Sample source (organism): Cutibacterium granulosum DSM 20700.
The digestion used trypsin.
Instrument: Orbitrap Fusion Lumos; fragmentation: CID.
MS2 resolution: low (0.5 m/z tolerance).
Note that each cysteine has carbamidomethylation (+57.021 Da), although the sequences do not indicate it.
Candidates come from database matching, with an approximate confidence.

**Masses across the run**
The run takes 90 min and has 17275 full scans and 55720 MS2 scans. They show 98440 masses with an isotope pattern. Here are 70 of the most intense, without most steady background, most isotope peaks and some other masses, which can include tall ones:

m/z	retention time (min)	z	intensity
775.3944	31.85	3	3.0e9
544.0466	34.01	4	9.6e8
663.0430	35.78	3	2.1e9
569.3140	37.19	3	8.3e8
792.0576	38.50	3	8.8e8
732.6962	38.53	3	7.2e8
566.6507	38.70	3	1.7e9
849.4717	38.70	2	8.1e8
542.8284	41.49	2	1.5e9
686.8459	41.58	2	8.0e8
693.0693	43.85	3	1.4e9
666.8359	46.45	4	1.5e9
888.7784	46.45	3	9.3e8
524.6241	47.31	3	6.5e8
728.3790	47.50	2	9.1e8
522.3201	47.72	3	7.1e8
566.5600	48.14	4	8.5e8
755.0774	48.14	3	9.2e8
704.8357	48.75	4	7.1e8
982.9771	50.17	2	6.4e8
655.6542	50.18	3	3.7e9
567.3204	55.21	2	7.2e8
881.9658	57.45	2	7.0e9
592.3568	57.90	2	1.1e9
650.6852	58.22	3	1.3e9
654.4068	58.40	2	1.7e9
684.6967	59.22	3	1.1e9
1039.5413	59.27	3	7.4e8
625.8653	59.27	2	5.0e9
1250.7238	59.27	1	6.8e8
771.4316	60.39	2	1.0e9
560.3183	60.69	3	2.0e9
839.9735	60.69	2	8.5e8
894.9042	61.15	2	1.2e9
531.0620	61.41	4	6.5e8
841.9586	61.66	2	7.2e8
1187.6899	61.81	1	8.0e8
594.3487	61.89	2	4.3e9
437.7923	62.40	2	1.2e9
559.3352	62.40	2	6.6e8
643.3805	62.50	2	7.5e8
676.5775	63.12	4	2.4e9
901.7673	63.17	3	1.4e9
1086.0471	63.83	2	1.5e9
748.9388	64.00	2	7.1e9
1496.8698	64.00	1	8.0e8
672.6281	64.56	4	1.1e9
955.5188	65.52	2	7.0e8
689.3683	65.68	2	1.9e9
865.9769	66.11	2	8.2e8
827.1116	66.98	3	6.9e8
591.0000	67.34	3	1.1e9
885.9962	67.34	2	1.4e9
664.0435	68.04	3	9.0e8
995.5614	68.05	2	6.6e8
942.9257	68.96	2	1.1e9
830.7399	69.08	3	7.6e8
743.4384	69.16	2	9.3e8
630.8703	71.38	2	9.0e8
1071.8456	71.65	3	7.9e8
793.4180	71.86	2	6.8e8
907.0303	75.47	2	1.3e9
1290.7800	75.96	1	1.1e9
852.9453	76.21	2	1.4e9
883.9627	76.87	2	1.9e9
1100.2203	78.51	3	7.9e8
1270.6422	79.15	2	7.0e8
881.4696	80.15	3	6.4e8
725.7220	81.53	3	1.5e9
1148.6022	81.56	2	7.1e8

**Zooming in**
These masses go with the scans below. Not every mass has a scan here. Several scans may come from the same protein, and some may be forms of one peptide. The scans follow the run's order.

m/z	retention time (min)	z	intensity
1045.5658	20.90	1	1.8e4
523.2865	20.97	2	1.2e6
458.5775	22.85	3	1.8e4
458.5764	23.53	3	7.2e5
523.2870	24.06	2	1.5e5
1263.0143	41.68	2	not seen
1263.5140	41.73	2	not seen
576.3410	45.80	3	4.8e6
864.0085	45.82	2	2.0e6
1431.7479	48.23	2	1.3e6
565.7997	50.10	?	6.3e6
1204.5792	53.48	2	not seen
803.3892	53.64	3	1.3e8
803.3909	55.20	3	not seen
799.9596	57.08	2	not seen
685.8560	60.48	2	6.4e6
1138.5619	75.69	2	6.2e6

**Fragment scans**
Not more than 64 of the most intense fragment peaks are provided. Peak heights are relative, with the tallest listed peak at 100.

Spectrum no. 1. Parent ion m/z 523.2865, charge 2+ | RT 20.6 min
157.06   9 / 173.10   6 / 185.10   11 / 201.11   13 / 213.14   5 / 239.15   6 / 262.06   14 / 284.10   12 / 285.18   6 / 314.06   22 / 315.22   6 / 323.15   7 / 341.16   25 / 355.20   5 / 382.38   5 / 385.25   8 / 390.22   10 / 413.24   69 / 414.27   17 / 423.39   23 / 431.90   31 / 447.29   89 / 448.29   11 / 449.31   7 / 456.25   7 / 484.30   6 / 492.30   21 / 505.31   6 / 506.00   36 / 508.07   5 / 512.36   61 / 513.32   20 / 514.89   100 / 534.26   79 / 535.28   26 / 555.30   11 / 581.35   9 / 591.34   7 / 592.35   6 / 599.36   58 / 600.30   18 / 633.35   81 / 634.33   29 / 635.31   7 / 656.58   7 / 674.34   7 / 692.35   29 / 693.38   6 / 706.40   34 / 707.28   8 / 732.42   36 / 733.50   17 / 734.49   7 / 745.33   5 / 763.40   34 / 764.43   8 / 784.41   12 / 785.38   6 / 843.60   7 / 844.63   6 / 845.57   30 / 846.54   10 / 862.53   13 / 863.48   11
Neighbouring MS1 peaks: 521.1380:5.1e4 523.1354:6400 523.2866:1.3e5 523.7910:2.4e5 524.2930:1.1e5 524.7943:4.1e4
Explained peaks: [(157.06, "y1-H2O"), (173.10, "a2"), (201.11, "b2"), (262.06, "y2"), (314.06, "b3"), (385.25, "a4"), (390.22, "y3"), (413.24, "b4"), (414.27, "b4 isotope"), (423.39, "y8++"), (447.29, "y4"), (448.29, "y4 isotope"), (484.30, "a5"), (512.36, "b5"), (513.32, "b5 isotope"), (534.26, "y5"), (535.28, "y5 isotope"), (581.35, "b6-H2O"), (599.36, "b6"), (600.30, "b6 isotope"), (633.35, "y6"), (634.33, "y6 isotope"), (732.42, "y7"), (733.50, "y7 isotope"), (784.41, "b8"), (785.38, "b8 isotope"), (845.57, "y8"), (846.54, "y8 isotope")]
Shortlist:
- AEIVVSGQSR (very strong, 99%)

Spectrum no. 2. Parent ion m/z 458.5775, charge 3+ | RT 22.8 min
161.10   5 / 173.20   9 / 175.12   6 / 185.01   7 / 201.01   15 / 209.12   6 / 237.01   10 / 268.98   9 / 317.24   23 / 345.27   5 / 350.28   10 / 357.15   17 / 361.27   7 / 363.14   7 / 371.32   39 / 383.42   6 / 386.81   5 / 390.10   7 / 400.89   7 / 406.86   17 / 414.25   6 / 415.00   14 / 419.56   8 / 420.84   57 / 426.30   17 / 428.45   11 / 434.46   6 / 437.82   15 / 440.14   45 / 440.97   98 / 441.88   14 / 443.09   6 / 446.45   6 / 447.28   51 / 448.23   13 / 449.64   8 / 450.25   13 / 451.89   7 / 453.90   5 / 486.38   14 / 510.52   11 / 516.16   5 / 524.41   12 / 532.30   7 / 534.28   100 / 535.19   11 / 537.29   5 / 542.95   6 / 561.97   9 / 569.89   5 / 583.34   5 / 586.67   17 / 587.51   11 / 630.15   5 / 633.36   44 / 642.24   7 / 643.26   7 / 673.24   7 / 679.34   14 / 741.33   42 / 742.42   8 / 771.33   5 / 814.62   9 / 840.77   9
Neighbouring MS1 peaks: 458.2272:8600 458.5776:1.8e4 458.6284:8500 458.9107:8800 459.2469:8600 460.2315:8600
Against scan 1, this peptide measures about 328.15 Da heavier. Shared peaks include scan 1's y3, y4, y5 and y6. Shifted by that mass: scan 1's b3 to 642.24 (b6 here), b4 to 741.33 (b7 here).
Explained peaks: [(173.20, "b2"), (175.12, "y1"), (317.24, "y6++"), (371.32, "b7++"), (390.10, "y3"), (420.84, "b8++"), (447.28, "y4"), (448.23, "y4 isotope"), (534.28, "y5"), (535.19, "y5 isotope"), (630.15, "y12++"), (633.36, "y6"), (642.24, "b6"), (741.33, "b7"), (742.42, "b7 isotope")]
Shortlist:
- N[Deamidated]GRAEIVVSGQSR (strong, 95%)

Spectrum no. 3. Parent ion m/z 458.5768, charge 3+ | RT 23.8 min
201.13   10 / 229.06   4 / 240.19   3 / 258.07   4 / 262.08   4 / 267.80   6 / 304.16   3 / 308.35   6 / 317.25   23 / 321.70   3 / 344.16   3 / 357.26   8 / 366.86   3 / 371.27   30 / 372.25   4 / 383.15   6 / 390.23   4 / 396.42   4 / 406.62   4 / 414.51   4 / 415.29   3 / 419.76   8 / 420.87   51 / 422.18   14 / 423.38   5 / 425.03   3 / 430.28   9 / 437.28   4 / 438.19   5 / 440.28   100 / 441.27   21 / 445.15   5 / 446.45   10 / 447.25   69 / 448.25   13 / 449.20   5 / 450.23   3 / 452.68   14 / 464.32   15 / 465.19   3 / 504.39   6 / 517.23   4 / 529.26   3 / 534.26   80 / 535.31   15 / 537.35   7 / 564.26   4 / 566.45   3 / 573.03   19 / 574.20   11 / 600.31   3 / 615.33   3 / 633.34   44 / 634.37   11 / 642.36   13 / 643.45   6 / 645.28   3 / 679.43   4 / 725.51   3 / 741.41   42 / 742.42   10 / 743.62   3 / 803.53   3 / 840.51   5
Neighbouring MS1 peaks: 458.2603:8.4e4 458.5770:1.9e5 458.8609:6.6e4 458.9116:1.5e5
Same precursor as scan 2. The peaks in common include scan 2's b7, b7++, b8++, y3, y4, y5, y6 and y6++.
Explained peaks: [(262.08, "y2"), (317.25, "y6++"), (321.70, "b6++"), (366.86, "y7++"), (371.27, "b7++"), (383.15, "b4-NH3"), (390.23, "y3"), (420.87, "b8++"), (430.28, "y4-NH3"), (447.25, "y4"), (448.25, "y4 isotope"), (452.68, "prec-H2O+++"), (464.32, "b9++"), (517.23, "y5-NH3"), (529.26, "b5"), (534.26, "y5"), (535.31, "y5 isotope"), (600.31, "b12++"), (633.34, "y6"), (634.37, "y6 isotope"), (642.36, "b6"), (643.45, "b6 isotope"), (741.41, "b7"), (742.42, "b7 isotope"), (840.51, "b8")]
Shortlist:
- N[Deamidated]GRAEIVVSGQSR (strong, 95%)

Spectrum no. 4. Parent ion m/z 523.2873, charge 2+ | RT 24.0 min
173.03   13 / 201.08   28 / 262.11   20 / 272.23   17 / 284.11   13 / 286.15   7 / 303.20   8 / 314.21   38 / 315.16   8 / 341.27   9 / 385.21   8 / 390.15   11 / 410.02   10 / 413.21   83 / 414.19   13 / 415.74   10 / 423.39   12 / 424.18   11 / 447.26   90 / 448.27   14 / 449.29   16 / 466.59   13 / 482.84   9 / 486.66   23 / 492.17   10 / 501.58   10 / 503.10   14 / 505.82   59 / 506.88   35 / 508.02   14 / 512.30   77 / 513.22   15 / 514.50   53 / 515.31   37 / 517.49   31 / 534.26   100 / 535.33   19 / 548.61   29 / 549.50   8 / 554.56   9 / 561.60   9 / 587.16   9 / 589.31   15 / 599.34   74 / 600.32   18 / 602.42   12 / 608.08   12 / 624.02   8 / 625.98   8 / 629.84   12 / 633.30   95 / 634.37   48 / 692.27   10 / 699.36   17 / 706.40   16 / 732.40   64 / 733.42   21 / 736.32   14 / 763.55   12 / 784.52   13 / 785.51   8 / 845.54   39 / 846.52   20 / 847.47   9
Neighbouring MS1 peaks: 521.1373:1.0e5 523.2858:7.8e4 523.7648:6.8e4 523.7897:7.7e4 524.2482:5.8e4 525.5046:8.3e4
The same precursor as scan 1, but 3 min later. The peaks in common include that scan's y2, y3, y4, y5, y6, y7, y8 and y8++.
Explained peaks: [(173.03, "a2"), (201.08, "b2"), (262.11, "y2"), (286.15, "a3"), (314.21, "b3"), (385.21, "a4"), (390.15, "y3"), (413.21, "b4"), (414.19, "b4 isotope"), (423.39, "y8++"), (447.26, "y4"), (448.27, "y4 isotope"), (512.30, "b5"), (513.22, "b5 isotope"), (514.50, "prec-H2O++"), (534.26, "y5"), (535.33, "y5 isotope"), (599.34, "b6"), (600.32, "b6 isotope"), (633.30, "y6"), (634.37, "y6 isotope"), (732.40, "y7"), (733.42, "y7 isotope"), (784.52, "b8"), (785.51, "b8 isotope"), (845.54, "y8"), (846.52, "y8 isotope")]
Shortlist:
- AEIVVSGQSR (very strong, 99%)

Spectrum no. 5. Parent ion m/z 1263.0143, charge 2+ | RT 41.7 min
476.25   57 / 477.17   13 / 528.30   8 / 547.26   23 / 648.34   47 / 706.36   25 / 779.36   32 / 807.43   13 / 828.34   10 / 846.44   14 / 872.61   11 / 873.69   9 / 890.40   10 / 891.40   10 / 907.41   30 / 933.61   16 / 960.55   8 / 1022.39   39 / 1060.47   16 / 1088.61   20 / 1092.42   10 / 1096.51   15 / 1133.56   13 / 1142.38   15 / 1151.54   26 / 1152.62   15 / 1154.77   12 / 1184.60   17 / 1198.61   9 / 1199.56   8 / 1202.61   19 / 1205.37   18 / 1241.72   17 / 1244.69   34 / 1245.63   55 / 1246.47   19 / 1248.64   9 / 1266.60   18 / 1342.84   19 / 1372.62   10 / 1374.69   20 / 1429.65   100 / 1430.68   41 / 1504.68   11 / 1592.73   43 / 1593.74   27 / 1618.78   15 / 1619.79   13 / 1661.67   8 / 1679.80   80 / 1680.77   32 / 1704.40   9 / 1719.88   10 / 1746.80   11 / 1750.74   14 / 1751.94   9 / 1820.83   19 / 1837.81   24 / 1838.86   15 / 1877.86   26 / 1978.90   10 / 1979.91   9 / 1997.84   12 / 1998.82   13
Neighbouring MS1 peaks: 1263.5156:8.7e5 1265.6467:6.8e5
Explained peaks: [(476.25, "y4"), (477.17, "y4 isotope"), (528.30, "b6"), (547.26, "y5"), (648.34, "y6"), (706.36, "y12-H2O++"), (779.36, "y7"), (828.34, "b9-H2O"), (846.44, "b9"), (890.40, "y8-NH3"), (907.41, "y8"), (933.61, "b10"), (1022.39, "y9"), (1096.51, "b11"), (1133.56, "y10-H2O or y20-H2O++"), (1151.54, "y10"), (1152.62, "y10 isotope"), (1248.64, "y11-H2O"), (1266.60, "y11"), (1374.69, "b13"), (1429.65, "y12"), (1430.68, "y12 isotope"), (1592.73, "y13"), (1593.74, "y13 isotope"), (1618.78, "b15"), (1619.79, "b15 isotope"), (1661.67, "y14-H2O"), (1679.80, "y14"), (1680.77, "y14 isotope"), (1746.80, "b16"), (1750.74, "y15"), (1820.83, "y16-NH3"), (1837.81, "y16"), (1838.86, "y16 isotope"), (1877.86, "b17"), (1978.90, "b18"), (1979.91, "b18 isotope"), (1997.84, "y17"), (1998.82, "y17 isotope")]
Shortlist:
- GAITGQCSASYYDEDQMTAN[Deamidated]GER (strong, 95%)

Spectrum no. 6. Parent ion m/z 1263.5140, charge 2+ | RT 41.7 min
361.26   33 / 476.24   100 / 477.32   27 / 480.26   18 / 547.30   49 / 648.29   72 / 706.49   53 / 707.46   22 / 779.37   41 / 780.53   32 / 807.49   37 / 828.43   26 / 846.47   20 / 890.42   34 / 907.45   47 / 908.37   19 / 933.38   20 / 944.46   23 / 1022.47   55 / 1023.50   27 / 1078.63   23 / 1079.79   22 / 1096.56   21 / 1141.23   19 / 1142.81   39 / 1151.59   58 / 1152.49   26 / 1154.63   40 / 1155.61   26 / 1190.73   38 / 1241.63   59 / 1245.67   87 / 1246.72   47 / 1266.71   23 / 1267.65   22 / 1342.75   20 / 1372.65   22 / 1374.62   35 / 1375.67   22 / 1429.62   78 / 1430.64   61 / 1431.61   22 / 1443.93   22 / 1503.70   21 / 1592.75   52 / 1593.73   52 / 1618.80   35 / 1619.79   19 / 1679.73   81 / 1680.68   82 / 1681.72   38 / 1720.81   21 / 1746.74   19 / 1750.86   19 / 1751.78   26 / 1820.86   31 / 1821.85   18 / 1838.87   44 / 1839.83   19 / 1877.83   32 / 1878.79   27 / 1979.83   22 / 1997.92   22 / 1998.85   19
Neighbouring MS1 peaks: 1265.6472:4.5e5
Explained peaks: [(361.26, "y3"), (476.24, "y4"), (477.32, "y4 isotope"), (547.30, "y5"), (648.29, "y6"), (779.37, "y7"), (828.43, "b9-H2O"), (846.47, "b9"), (890.42, "y8-NH3"), (907.45, "y8"), (908.37, "y8 isotope"), (933.38, "b10"), (1022.47, "y9"), (1023.50, "y9 isotope"), (1078.63, "b11-H2O"), (1096.56, "b11"), (1142.81, "y20++"), (1151.59, "y10"), (1152.49, "y10 isotope"), (1266.71, "y11"), (1267.65, "y11 isotope"), (1374.62, "b13"), (1375.67, "b13 isotope"), (1429.62, "y12"), (1430.64, "y12 isotope"), (1503.70, "b14"), (1592.75, "y13"), (1593.73, "y13 isotope"), (1618.80, "b15"), (1619.79, "b15 isotope"), (1679.73, "y14"), (1680.68, "y14 isotope"), (1746.74, "b16"), (1750.86, "y15"), (1877.83, "b17"), (1878.79, "b17 isotope"), (1979.83, "y17-H2O"), (1997.92, "y17"), (1998.85, "y17 isotope")]
Shortlist:
- GAITGQCSASYYDEDQMTAN[Deamidated]GER at M+1 (strong, 85%)

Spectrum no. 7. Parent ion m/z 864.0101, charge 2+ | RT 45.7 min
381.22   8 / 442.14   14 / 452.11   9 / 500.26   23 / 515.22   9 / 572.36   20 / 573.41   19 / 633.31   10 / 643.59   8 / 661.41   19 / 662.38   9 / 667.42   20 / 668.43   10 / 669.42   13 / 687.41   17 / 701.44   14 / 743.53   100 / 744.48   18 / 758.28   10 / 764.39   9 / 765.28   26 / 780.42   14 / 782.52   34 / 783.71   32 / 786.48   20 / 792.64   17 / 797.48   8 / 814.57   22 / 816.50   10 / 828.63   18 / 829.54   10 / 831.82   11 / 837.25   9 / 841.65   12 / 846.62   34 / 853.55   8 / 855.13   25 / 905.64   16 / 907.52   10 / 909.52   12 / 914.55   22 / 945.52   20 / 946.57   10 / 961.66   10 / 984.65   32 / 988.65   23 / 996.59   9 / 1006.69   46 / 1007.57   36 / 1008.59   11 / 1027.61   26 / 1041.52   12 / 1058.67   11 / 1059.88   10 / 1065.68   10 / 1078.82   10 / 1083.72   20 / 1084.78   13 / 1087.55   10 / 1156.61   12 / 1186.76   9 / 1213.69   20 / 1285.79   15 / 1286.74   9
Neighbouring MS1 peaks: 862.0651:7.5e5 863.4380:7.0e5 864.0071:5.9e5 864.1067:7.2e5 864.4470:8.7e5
Explained peaks: [(573.41, "y5"), (643.59, "y12++"), (669.42, "b7"), (743.53, "y7"), (744.48, "y7 isotope"), (782.52, "b8"), (814.57, "y16++"), (855.13, "prec-H2O++"), (945.52, "y9"), (946.57, "y9 isotope"), (984.65, "b10"), (1041.52, "b11"), (1058.67, "y10"), (1186.76, "y11"), (1285.79, "y12"), (1286.74, "y12 isotope")]
Shortlist:
- VVSGVVQLSN[Deamidated]GLGQLKK (strong, 95%)

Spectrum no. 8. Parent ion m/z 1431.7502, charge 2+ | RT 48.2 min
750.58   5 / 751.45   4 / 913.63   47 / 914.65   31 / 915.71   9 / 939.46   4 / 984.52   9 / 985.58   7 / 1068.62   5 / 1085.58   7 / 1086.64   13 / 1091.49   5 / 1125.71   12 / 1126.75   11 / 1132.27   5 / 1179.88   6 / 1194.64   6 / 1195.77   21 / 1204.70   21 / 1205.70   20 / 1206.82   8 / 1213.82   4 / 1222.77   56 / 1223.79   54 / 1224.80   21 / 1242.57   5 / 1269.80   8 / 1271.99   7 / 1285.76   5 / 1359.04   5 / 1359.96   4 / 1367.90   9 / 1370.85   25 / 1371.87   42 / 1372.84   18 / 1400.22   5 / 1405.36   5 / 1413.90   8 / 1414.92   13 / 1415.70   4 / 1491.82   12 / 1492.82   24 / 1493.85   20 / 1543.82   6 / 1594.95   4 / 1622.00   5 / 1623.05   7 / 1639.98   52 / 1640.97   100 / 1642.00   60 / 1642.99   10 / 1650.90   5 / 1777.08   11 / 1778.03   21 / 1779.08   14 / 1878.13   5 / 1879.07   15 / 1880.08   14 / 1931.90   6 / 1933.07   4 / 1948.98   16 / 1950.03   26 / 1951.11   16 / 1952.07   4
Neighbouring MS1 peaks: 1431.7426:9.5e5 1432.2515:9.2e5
Explained peaks: nothing assigned
Shortlist: no reliable match

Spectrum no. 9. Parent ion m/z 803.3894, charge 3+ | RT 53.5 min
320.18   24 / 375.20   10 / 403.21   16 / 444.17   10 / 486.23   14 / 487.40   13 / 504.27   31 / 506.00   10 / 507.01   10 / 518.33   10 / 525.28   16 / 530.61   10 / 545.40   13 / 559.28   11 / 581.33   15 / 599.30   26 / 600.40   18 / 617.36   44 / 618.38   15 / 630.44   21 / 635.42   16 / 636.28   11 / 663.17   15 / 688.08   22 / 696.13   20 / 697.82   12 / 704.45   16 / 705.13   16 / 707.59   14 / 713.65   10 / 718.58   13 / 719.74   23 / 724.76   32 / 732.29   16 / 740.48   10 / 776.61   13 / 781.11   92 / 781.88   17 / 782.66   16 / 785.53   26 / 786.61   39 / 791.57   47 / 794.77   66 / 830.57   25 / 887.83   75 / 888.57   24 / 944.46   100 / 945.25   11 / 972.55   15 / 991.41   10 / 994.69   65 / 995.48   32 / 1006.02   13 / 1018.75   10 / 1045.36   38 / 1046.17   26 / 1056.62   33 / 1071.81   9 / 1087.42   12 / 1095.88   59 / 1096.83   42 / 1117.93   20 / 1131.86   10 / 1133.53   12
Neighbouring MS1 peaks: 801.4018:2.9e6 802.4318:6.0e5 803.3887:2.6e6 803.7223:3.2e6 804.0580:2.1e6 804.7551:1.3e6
Explained peaks: [(320.18, "b3"), (375.20, "y3"), (403.21, "b4-H2O"), (504.27, "y4"), (559.28, "y11++"), (617.36, "b6-H2O"), (618.38, "b6-H2O isotope"), (630.44, "y13++ or y6-H2O"), (635.42, "b6"), (688.08, "y14++ or b13-H2O++"), (781.11, "y15++"), (785.53, "y7"), (830.57, "y16++ or b8-H2O"), (887.83, "y17++"), (994.69, "y19++"), (1045.36, "y20++"), (1095.88, "y21++"), (1117.93, "b22++")]
Shortlist:
- FATTTLNVWDAATGSSHSGEISR (very strong, 99%)

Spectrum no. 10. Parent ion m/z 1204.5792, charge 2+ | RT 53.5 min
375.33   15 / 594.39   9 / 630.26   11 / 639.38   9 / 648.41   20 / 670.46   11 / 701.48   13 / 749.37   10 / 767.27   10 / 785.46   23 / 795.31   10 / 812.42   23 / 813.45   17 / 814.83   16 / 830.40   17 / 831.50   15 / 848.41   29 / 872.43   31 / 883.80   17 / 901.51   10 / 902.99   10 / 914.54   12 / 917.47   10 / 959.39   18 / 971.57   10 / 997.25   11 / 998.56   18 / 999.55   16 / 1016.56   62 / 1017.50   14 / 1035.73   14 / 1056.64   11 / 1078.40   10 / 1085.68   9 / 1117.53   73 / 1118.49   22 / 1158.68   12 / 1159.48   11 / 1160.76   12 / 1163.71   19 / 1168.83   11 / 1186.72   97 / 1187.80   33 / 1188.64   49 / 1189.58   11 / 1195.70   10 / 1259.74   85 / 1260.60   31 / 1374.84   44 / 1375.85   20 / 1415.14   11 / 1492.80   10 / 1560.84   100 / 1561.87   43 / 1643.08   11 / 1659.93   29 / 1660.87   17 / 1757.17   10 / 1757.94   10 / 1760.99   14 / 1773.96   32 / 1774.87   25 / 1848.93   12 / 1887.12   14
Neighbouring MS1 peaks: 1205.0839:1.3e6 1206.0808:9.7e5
Explained peaks: [(375.33, "y3"), (630.26, "y13++ or y6-H2O"), (648.41, "y6"), (749.37, "b7"), (785.46, "y7"), (830.40, "b8-H2O or y16++"), (848.41, "b8"), (872.43, "y8"), (959.39, "y9"), (998.56, "y10-H2O"), (1016.56, "y10"), (1117.53, "y11"), (1118.49, "y11 isotope"), (1188.64, "y12"), (1189.58, "y12 isotope"), (1195.70, "prec-H2O++"), (1259.74, "y13"), (1260.60, "y13 isotope"), (1374.84, "y14"), (1375.85, "y14 isotope"), (1560.84, "y15"), (1561.87, "y15 isotope"), (1659.93, "y16"), (1660.87, "y16 isotope"), (1760.99, "b17"), (1773.96, "y17"), (1774.87, "y17 isotope"), (1887.12, "y18")]
Shortlist:
- FATTTLNVWDAATGSSHSGEISR (very strong, 99%)

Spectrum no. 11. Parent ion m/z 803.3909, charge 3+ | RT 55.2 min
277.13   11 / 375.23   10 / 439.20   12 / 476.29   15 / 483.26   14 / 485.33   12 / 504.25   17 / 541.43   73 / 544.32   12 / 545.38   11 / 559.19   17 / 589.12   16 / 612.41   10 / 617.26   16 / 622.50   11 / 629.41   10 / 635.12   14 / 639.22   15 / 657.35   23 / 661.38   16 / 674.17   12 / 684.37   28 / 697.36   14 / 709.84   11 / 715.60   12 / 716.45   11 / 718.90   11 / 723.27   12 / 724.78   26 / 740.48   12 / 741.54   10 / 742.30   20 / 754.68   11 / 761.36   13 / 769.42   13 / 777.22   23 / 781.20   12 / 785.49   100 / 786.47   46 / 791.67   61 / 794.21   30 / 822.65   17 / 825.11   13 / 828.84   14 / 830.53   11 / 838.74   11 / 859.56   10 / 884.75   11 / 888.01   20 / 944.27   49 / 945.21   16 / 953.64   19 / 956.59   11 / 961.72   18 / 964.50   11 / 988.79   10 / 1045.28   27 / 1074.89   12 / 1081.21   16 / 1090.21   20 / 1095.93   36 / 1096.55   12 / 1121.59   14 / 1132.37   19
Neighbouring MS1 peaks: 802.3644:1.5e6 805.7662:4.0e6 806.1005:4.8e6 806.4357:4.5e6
The same precursor as scan 9, but 2 min later. Recurring here: scan 9's y3, y4, y7, y11++, y15++, y20++ and y21++.
Explained peaks: [(375.23, "y3"), (504.25, "y4"), (544.32, "y5-NH3"), (559.19, "y11++"), (617.26, "b6-H2O"), (781.20, "y15++"), (785.49, "y7"), (786.47, "y7 isotope"), (830.53, "y16++ or b8-H2O"), (944.27, "y18++"), (1045.28, "y20++"), (1095.93, "y21++")]
Shortlist:
- FATTTLNVWDAATGSSHSGEISR (strong, 90%)

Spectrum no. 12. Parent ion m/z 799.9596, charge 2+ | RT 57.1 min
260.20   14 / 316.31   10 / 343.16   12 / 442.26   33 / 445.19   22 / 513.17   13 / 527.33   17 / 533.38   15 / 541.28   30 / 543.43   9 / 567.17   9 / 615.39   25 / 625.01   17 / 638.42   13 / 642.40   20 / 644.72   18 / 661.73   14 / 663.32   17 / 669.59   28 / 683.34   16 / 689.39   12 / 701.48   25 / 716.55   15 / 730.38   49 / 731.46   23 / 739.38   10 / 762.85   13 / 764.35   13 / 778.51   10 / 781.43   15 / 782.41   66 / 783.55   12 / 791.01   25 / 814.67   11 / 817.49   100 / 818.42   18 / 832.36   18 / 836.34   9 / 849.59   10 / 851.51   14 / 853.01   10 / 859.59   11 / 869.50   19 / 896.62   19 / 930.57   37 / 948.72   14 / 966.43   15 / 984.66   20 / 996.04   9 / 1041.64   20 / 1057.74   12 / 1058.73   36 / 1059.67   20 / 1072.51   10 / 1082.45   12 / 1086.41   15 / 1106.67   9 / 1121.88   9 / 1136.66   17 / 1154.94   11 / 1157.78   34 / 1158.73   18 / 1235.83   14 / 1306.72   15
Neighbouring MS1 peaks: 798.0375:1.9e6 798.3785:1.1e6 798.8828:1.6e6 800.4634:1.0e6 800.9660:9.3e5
Against scan 7, this peptide measures about 128.10 Da lighter. Shared peaks include scan 7's b7, b8, b10 and b11. Moved by the same mass: scan 7's y5 to 445.19 (y4 here), y7 to 615.39 (y6 here), y9 to 817.49 (y8 here), y10 to 930.57 (y9 here), y11 to 1058.73 (y10 here).
Explained peaks: [(260.20, "y2"), (343.16, "b4"), (442.26, "b5"), (445.19, "y4"), (541.28, "b6"), (615.39, "y6"), (669.59, "b7"), (730.38, "y7"), (731.46, "y7 isotope"), (782.41, "b8"), (783.55, "b8 isotope"), (791.01, "prec-H2O++"), (817.49, "y8"), (818.42, "y8 isotope"), (851.51, "b9-H2O"), (869.50, "b9"), (930.57, "y9"), (984.66, "b10"), (1041.64, "b11"), (1058.73, "y10"), (1059.67, "y10 isotope"), (1136.66, "b12-H2O"), (1157.78, "y11"), (1158.73, "y11 isotope")]
Shortlist:
- VVSGVVQLSN[Deamidated]GLGQLK (very strong, 99%)

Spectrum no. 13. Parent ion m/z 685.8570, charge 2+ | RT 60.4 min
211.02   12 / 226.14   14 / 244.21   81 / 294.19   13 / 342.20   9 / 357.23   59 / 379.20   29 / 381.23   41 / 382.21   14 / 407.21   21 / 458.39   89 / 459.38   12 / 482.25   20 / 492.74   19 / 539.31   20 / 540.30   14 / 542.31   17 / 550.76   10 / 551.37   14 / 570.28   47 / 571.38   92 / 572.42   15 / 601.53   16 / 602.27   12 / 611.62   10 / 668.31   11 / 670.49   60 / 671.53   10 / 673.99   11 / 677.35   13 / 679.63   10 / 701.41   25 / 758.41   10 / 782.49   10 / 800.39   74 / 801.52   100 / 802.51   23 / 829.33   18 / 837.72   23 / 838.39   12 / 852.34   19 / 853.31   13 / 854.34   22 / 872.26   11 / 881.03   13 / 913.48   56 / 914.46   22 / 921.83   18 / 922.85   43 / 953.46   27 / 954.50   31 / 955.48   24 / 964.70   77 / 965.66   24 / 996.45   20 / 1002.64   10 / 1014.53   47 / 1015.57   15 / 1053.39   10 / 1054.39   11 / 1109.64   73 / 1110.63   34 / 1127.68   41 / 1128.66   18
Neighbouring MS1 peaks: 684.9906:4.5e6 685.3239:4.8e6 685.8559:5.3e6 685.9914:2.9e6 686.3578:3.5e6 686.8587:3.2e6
Explained peaks: [(226.14, "b3-H2O"), (244.21, "y2"), (357.23, "y3"), (379.20, "a4"), (407.21, "b4"), (458.39, "y4"), (459.38, "y4 isotope"), (542.31, "a5"), (570.28, "b5"), (571.38, "y5"), (572.42, "y5 isotope"), (670.49, "y6"), (671.53, "y6 isotope"), (701.41, "b6"), (800.39, "b7"), (801.52, "y7"), (802.51, "y7 isotope"), (913.48, "b8"), (914.46, "b8 isotope"), (964.70, "y8"), (965.66, "y8 isotope"), (996.45, "b9-H2O"), (1014.53, "b9"), (1015.57, "b9 isotope"), (1109.64, "b10-H2O"), (1110.63, "b10-H2O isotope"), (1127.68, "y9"), (1128.66, "y9 isotope")]
Shortlist:
- AGDYYMVITIPK (very strong, 99%)

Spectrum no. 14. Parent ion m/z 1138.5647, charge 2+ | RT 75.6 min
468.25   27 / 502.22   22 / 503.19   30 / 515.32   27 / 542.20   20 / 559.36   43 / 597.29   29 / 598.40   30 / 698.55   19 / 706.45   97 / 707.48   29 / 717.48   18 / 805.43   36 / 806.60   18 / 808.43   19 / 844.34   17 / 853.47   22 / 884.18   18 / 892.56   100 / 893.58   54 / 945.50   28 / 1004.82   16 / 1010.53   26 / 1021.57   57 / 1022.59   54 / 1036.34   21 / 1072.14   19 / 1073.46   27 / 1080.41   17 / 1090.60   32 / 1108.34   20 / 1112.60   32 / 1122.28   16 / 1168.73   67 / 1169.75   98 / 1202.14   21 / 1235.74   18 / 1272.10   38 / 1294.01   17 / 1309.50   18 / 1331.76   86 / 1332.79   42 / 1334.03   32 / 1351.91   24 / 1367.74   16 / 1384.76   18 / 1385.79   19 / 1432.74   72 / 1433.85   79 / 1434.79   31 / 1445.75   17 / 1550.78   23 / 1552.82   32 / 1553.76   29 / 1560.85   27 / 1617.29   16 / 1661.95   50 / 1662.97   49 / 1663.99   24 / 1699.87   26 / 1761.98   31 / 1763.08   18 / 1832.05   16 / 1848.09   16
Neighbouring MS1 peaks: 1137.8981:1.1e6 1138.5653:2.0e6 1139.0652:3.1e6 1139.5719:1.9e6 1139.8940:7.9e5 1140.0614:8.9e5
Explained peaks: [(502.22, "y4"), (559.36, "y5"), (597.29, "b6-H2O"), (706.45, "y6"), (707.48, "y6 isotope"), (805.43, "y7"), (806.60, "y7 isotope"), (844.34, "b8"), (892.56, "y8"), (893.58, "y8 isotope"), (945.50, "b9"), (1021.57, "y9"), (1090.60, "b10-H2O"), (1168.73, "y10"), (1331.76, "y11"), (1332.79, "y11 isotope"), (1367.74, "b12-NH3"), (1384.76, "b12"), (1385.79, "b12 isotope"), (1432.74, "y12"), (1433.85, "y12 isotope"), (1552.82, "b14-H2O"), (1560.85, "y13"), (1661.95, "y14"), (1662.97, "y14 isotope"), (1699.87, "b15-H2O"), (1848.09, "y16")]
Shortlist:
- ALDESVTQTYFESVFGNLQK (very strong, 99%)

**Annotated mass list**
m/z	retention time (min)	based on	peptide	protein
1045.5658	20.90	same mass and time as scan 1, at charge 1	AEIVVSGQSR	rlpA
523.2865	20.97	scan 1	AEIVVSGQSR	rlpA
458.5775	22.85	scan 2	N[Deamidated]GRAEIVVSGQSR	rlpA
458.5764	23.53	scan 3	N[Deamidated]GRAEIVVSGQSR	rlpA
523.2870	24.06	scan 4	AEIVVSGQSR	rlpA
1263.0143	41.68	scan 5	GAITGQCSASYYDEDQMTAN[Deamidated]GER	rlpA
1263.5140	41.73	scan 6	GAITGQCSASYYDEDQMTAN[Deamidated]GER at M+1	rlpA
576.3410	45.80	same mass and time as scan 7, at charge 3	VVSGVVQLSN[Deamidated]GLGQLKK	Membrane protein (U1FG04)
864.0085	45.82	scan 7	VVSGVVQLSN[Deamidated]GLGQLKK	Membrane protein (U1FG04)
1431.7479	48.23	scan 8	no label	-
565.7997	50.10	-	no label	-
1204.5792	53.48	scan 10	FATTTLNVWDAATGSSHSGEISR	rlpA
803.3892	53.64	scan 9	FATTTLNVWDAATGSSHSGEISR	rlpA
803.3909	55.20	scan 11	FATTTLNVWDAATGSSHSGEISR	rlpA
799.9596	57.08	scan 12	VVSGVVQLSN[Deamidated]GLGQLK	Membrane protein (U1FG04)
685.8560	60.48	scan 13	AGDYYMVITIPK	Membrane protein (U1FG04)
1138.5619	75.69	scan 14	ALDESVTQTYFESVFGNLQK	Membrane protein (U1FG04)

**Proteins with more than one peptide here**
- Scans 1, 2, 3, 4, 5, 6, 9, 10 and 11: 4 peptides of Probable endolytic peptidoglycan transglycosylase RlpA (rlpA, U1FE69). These scans cover residues 420-442, 454-466 and 509-531 of its 603 residues.
- Scans 7, 12, 13 and 14: 4 peptides of Membrane protein (H641_01478, U1FG04). These scans cover residues 104-115, 160-179 and 444-460 of its 728 residues.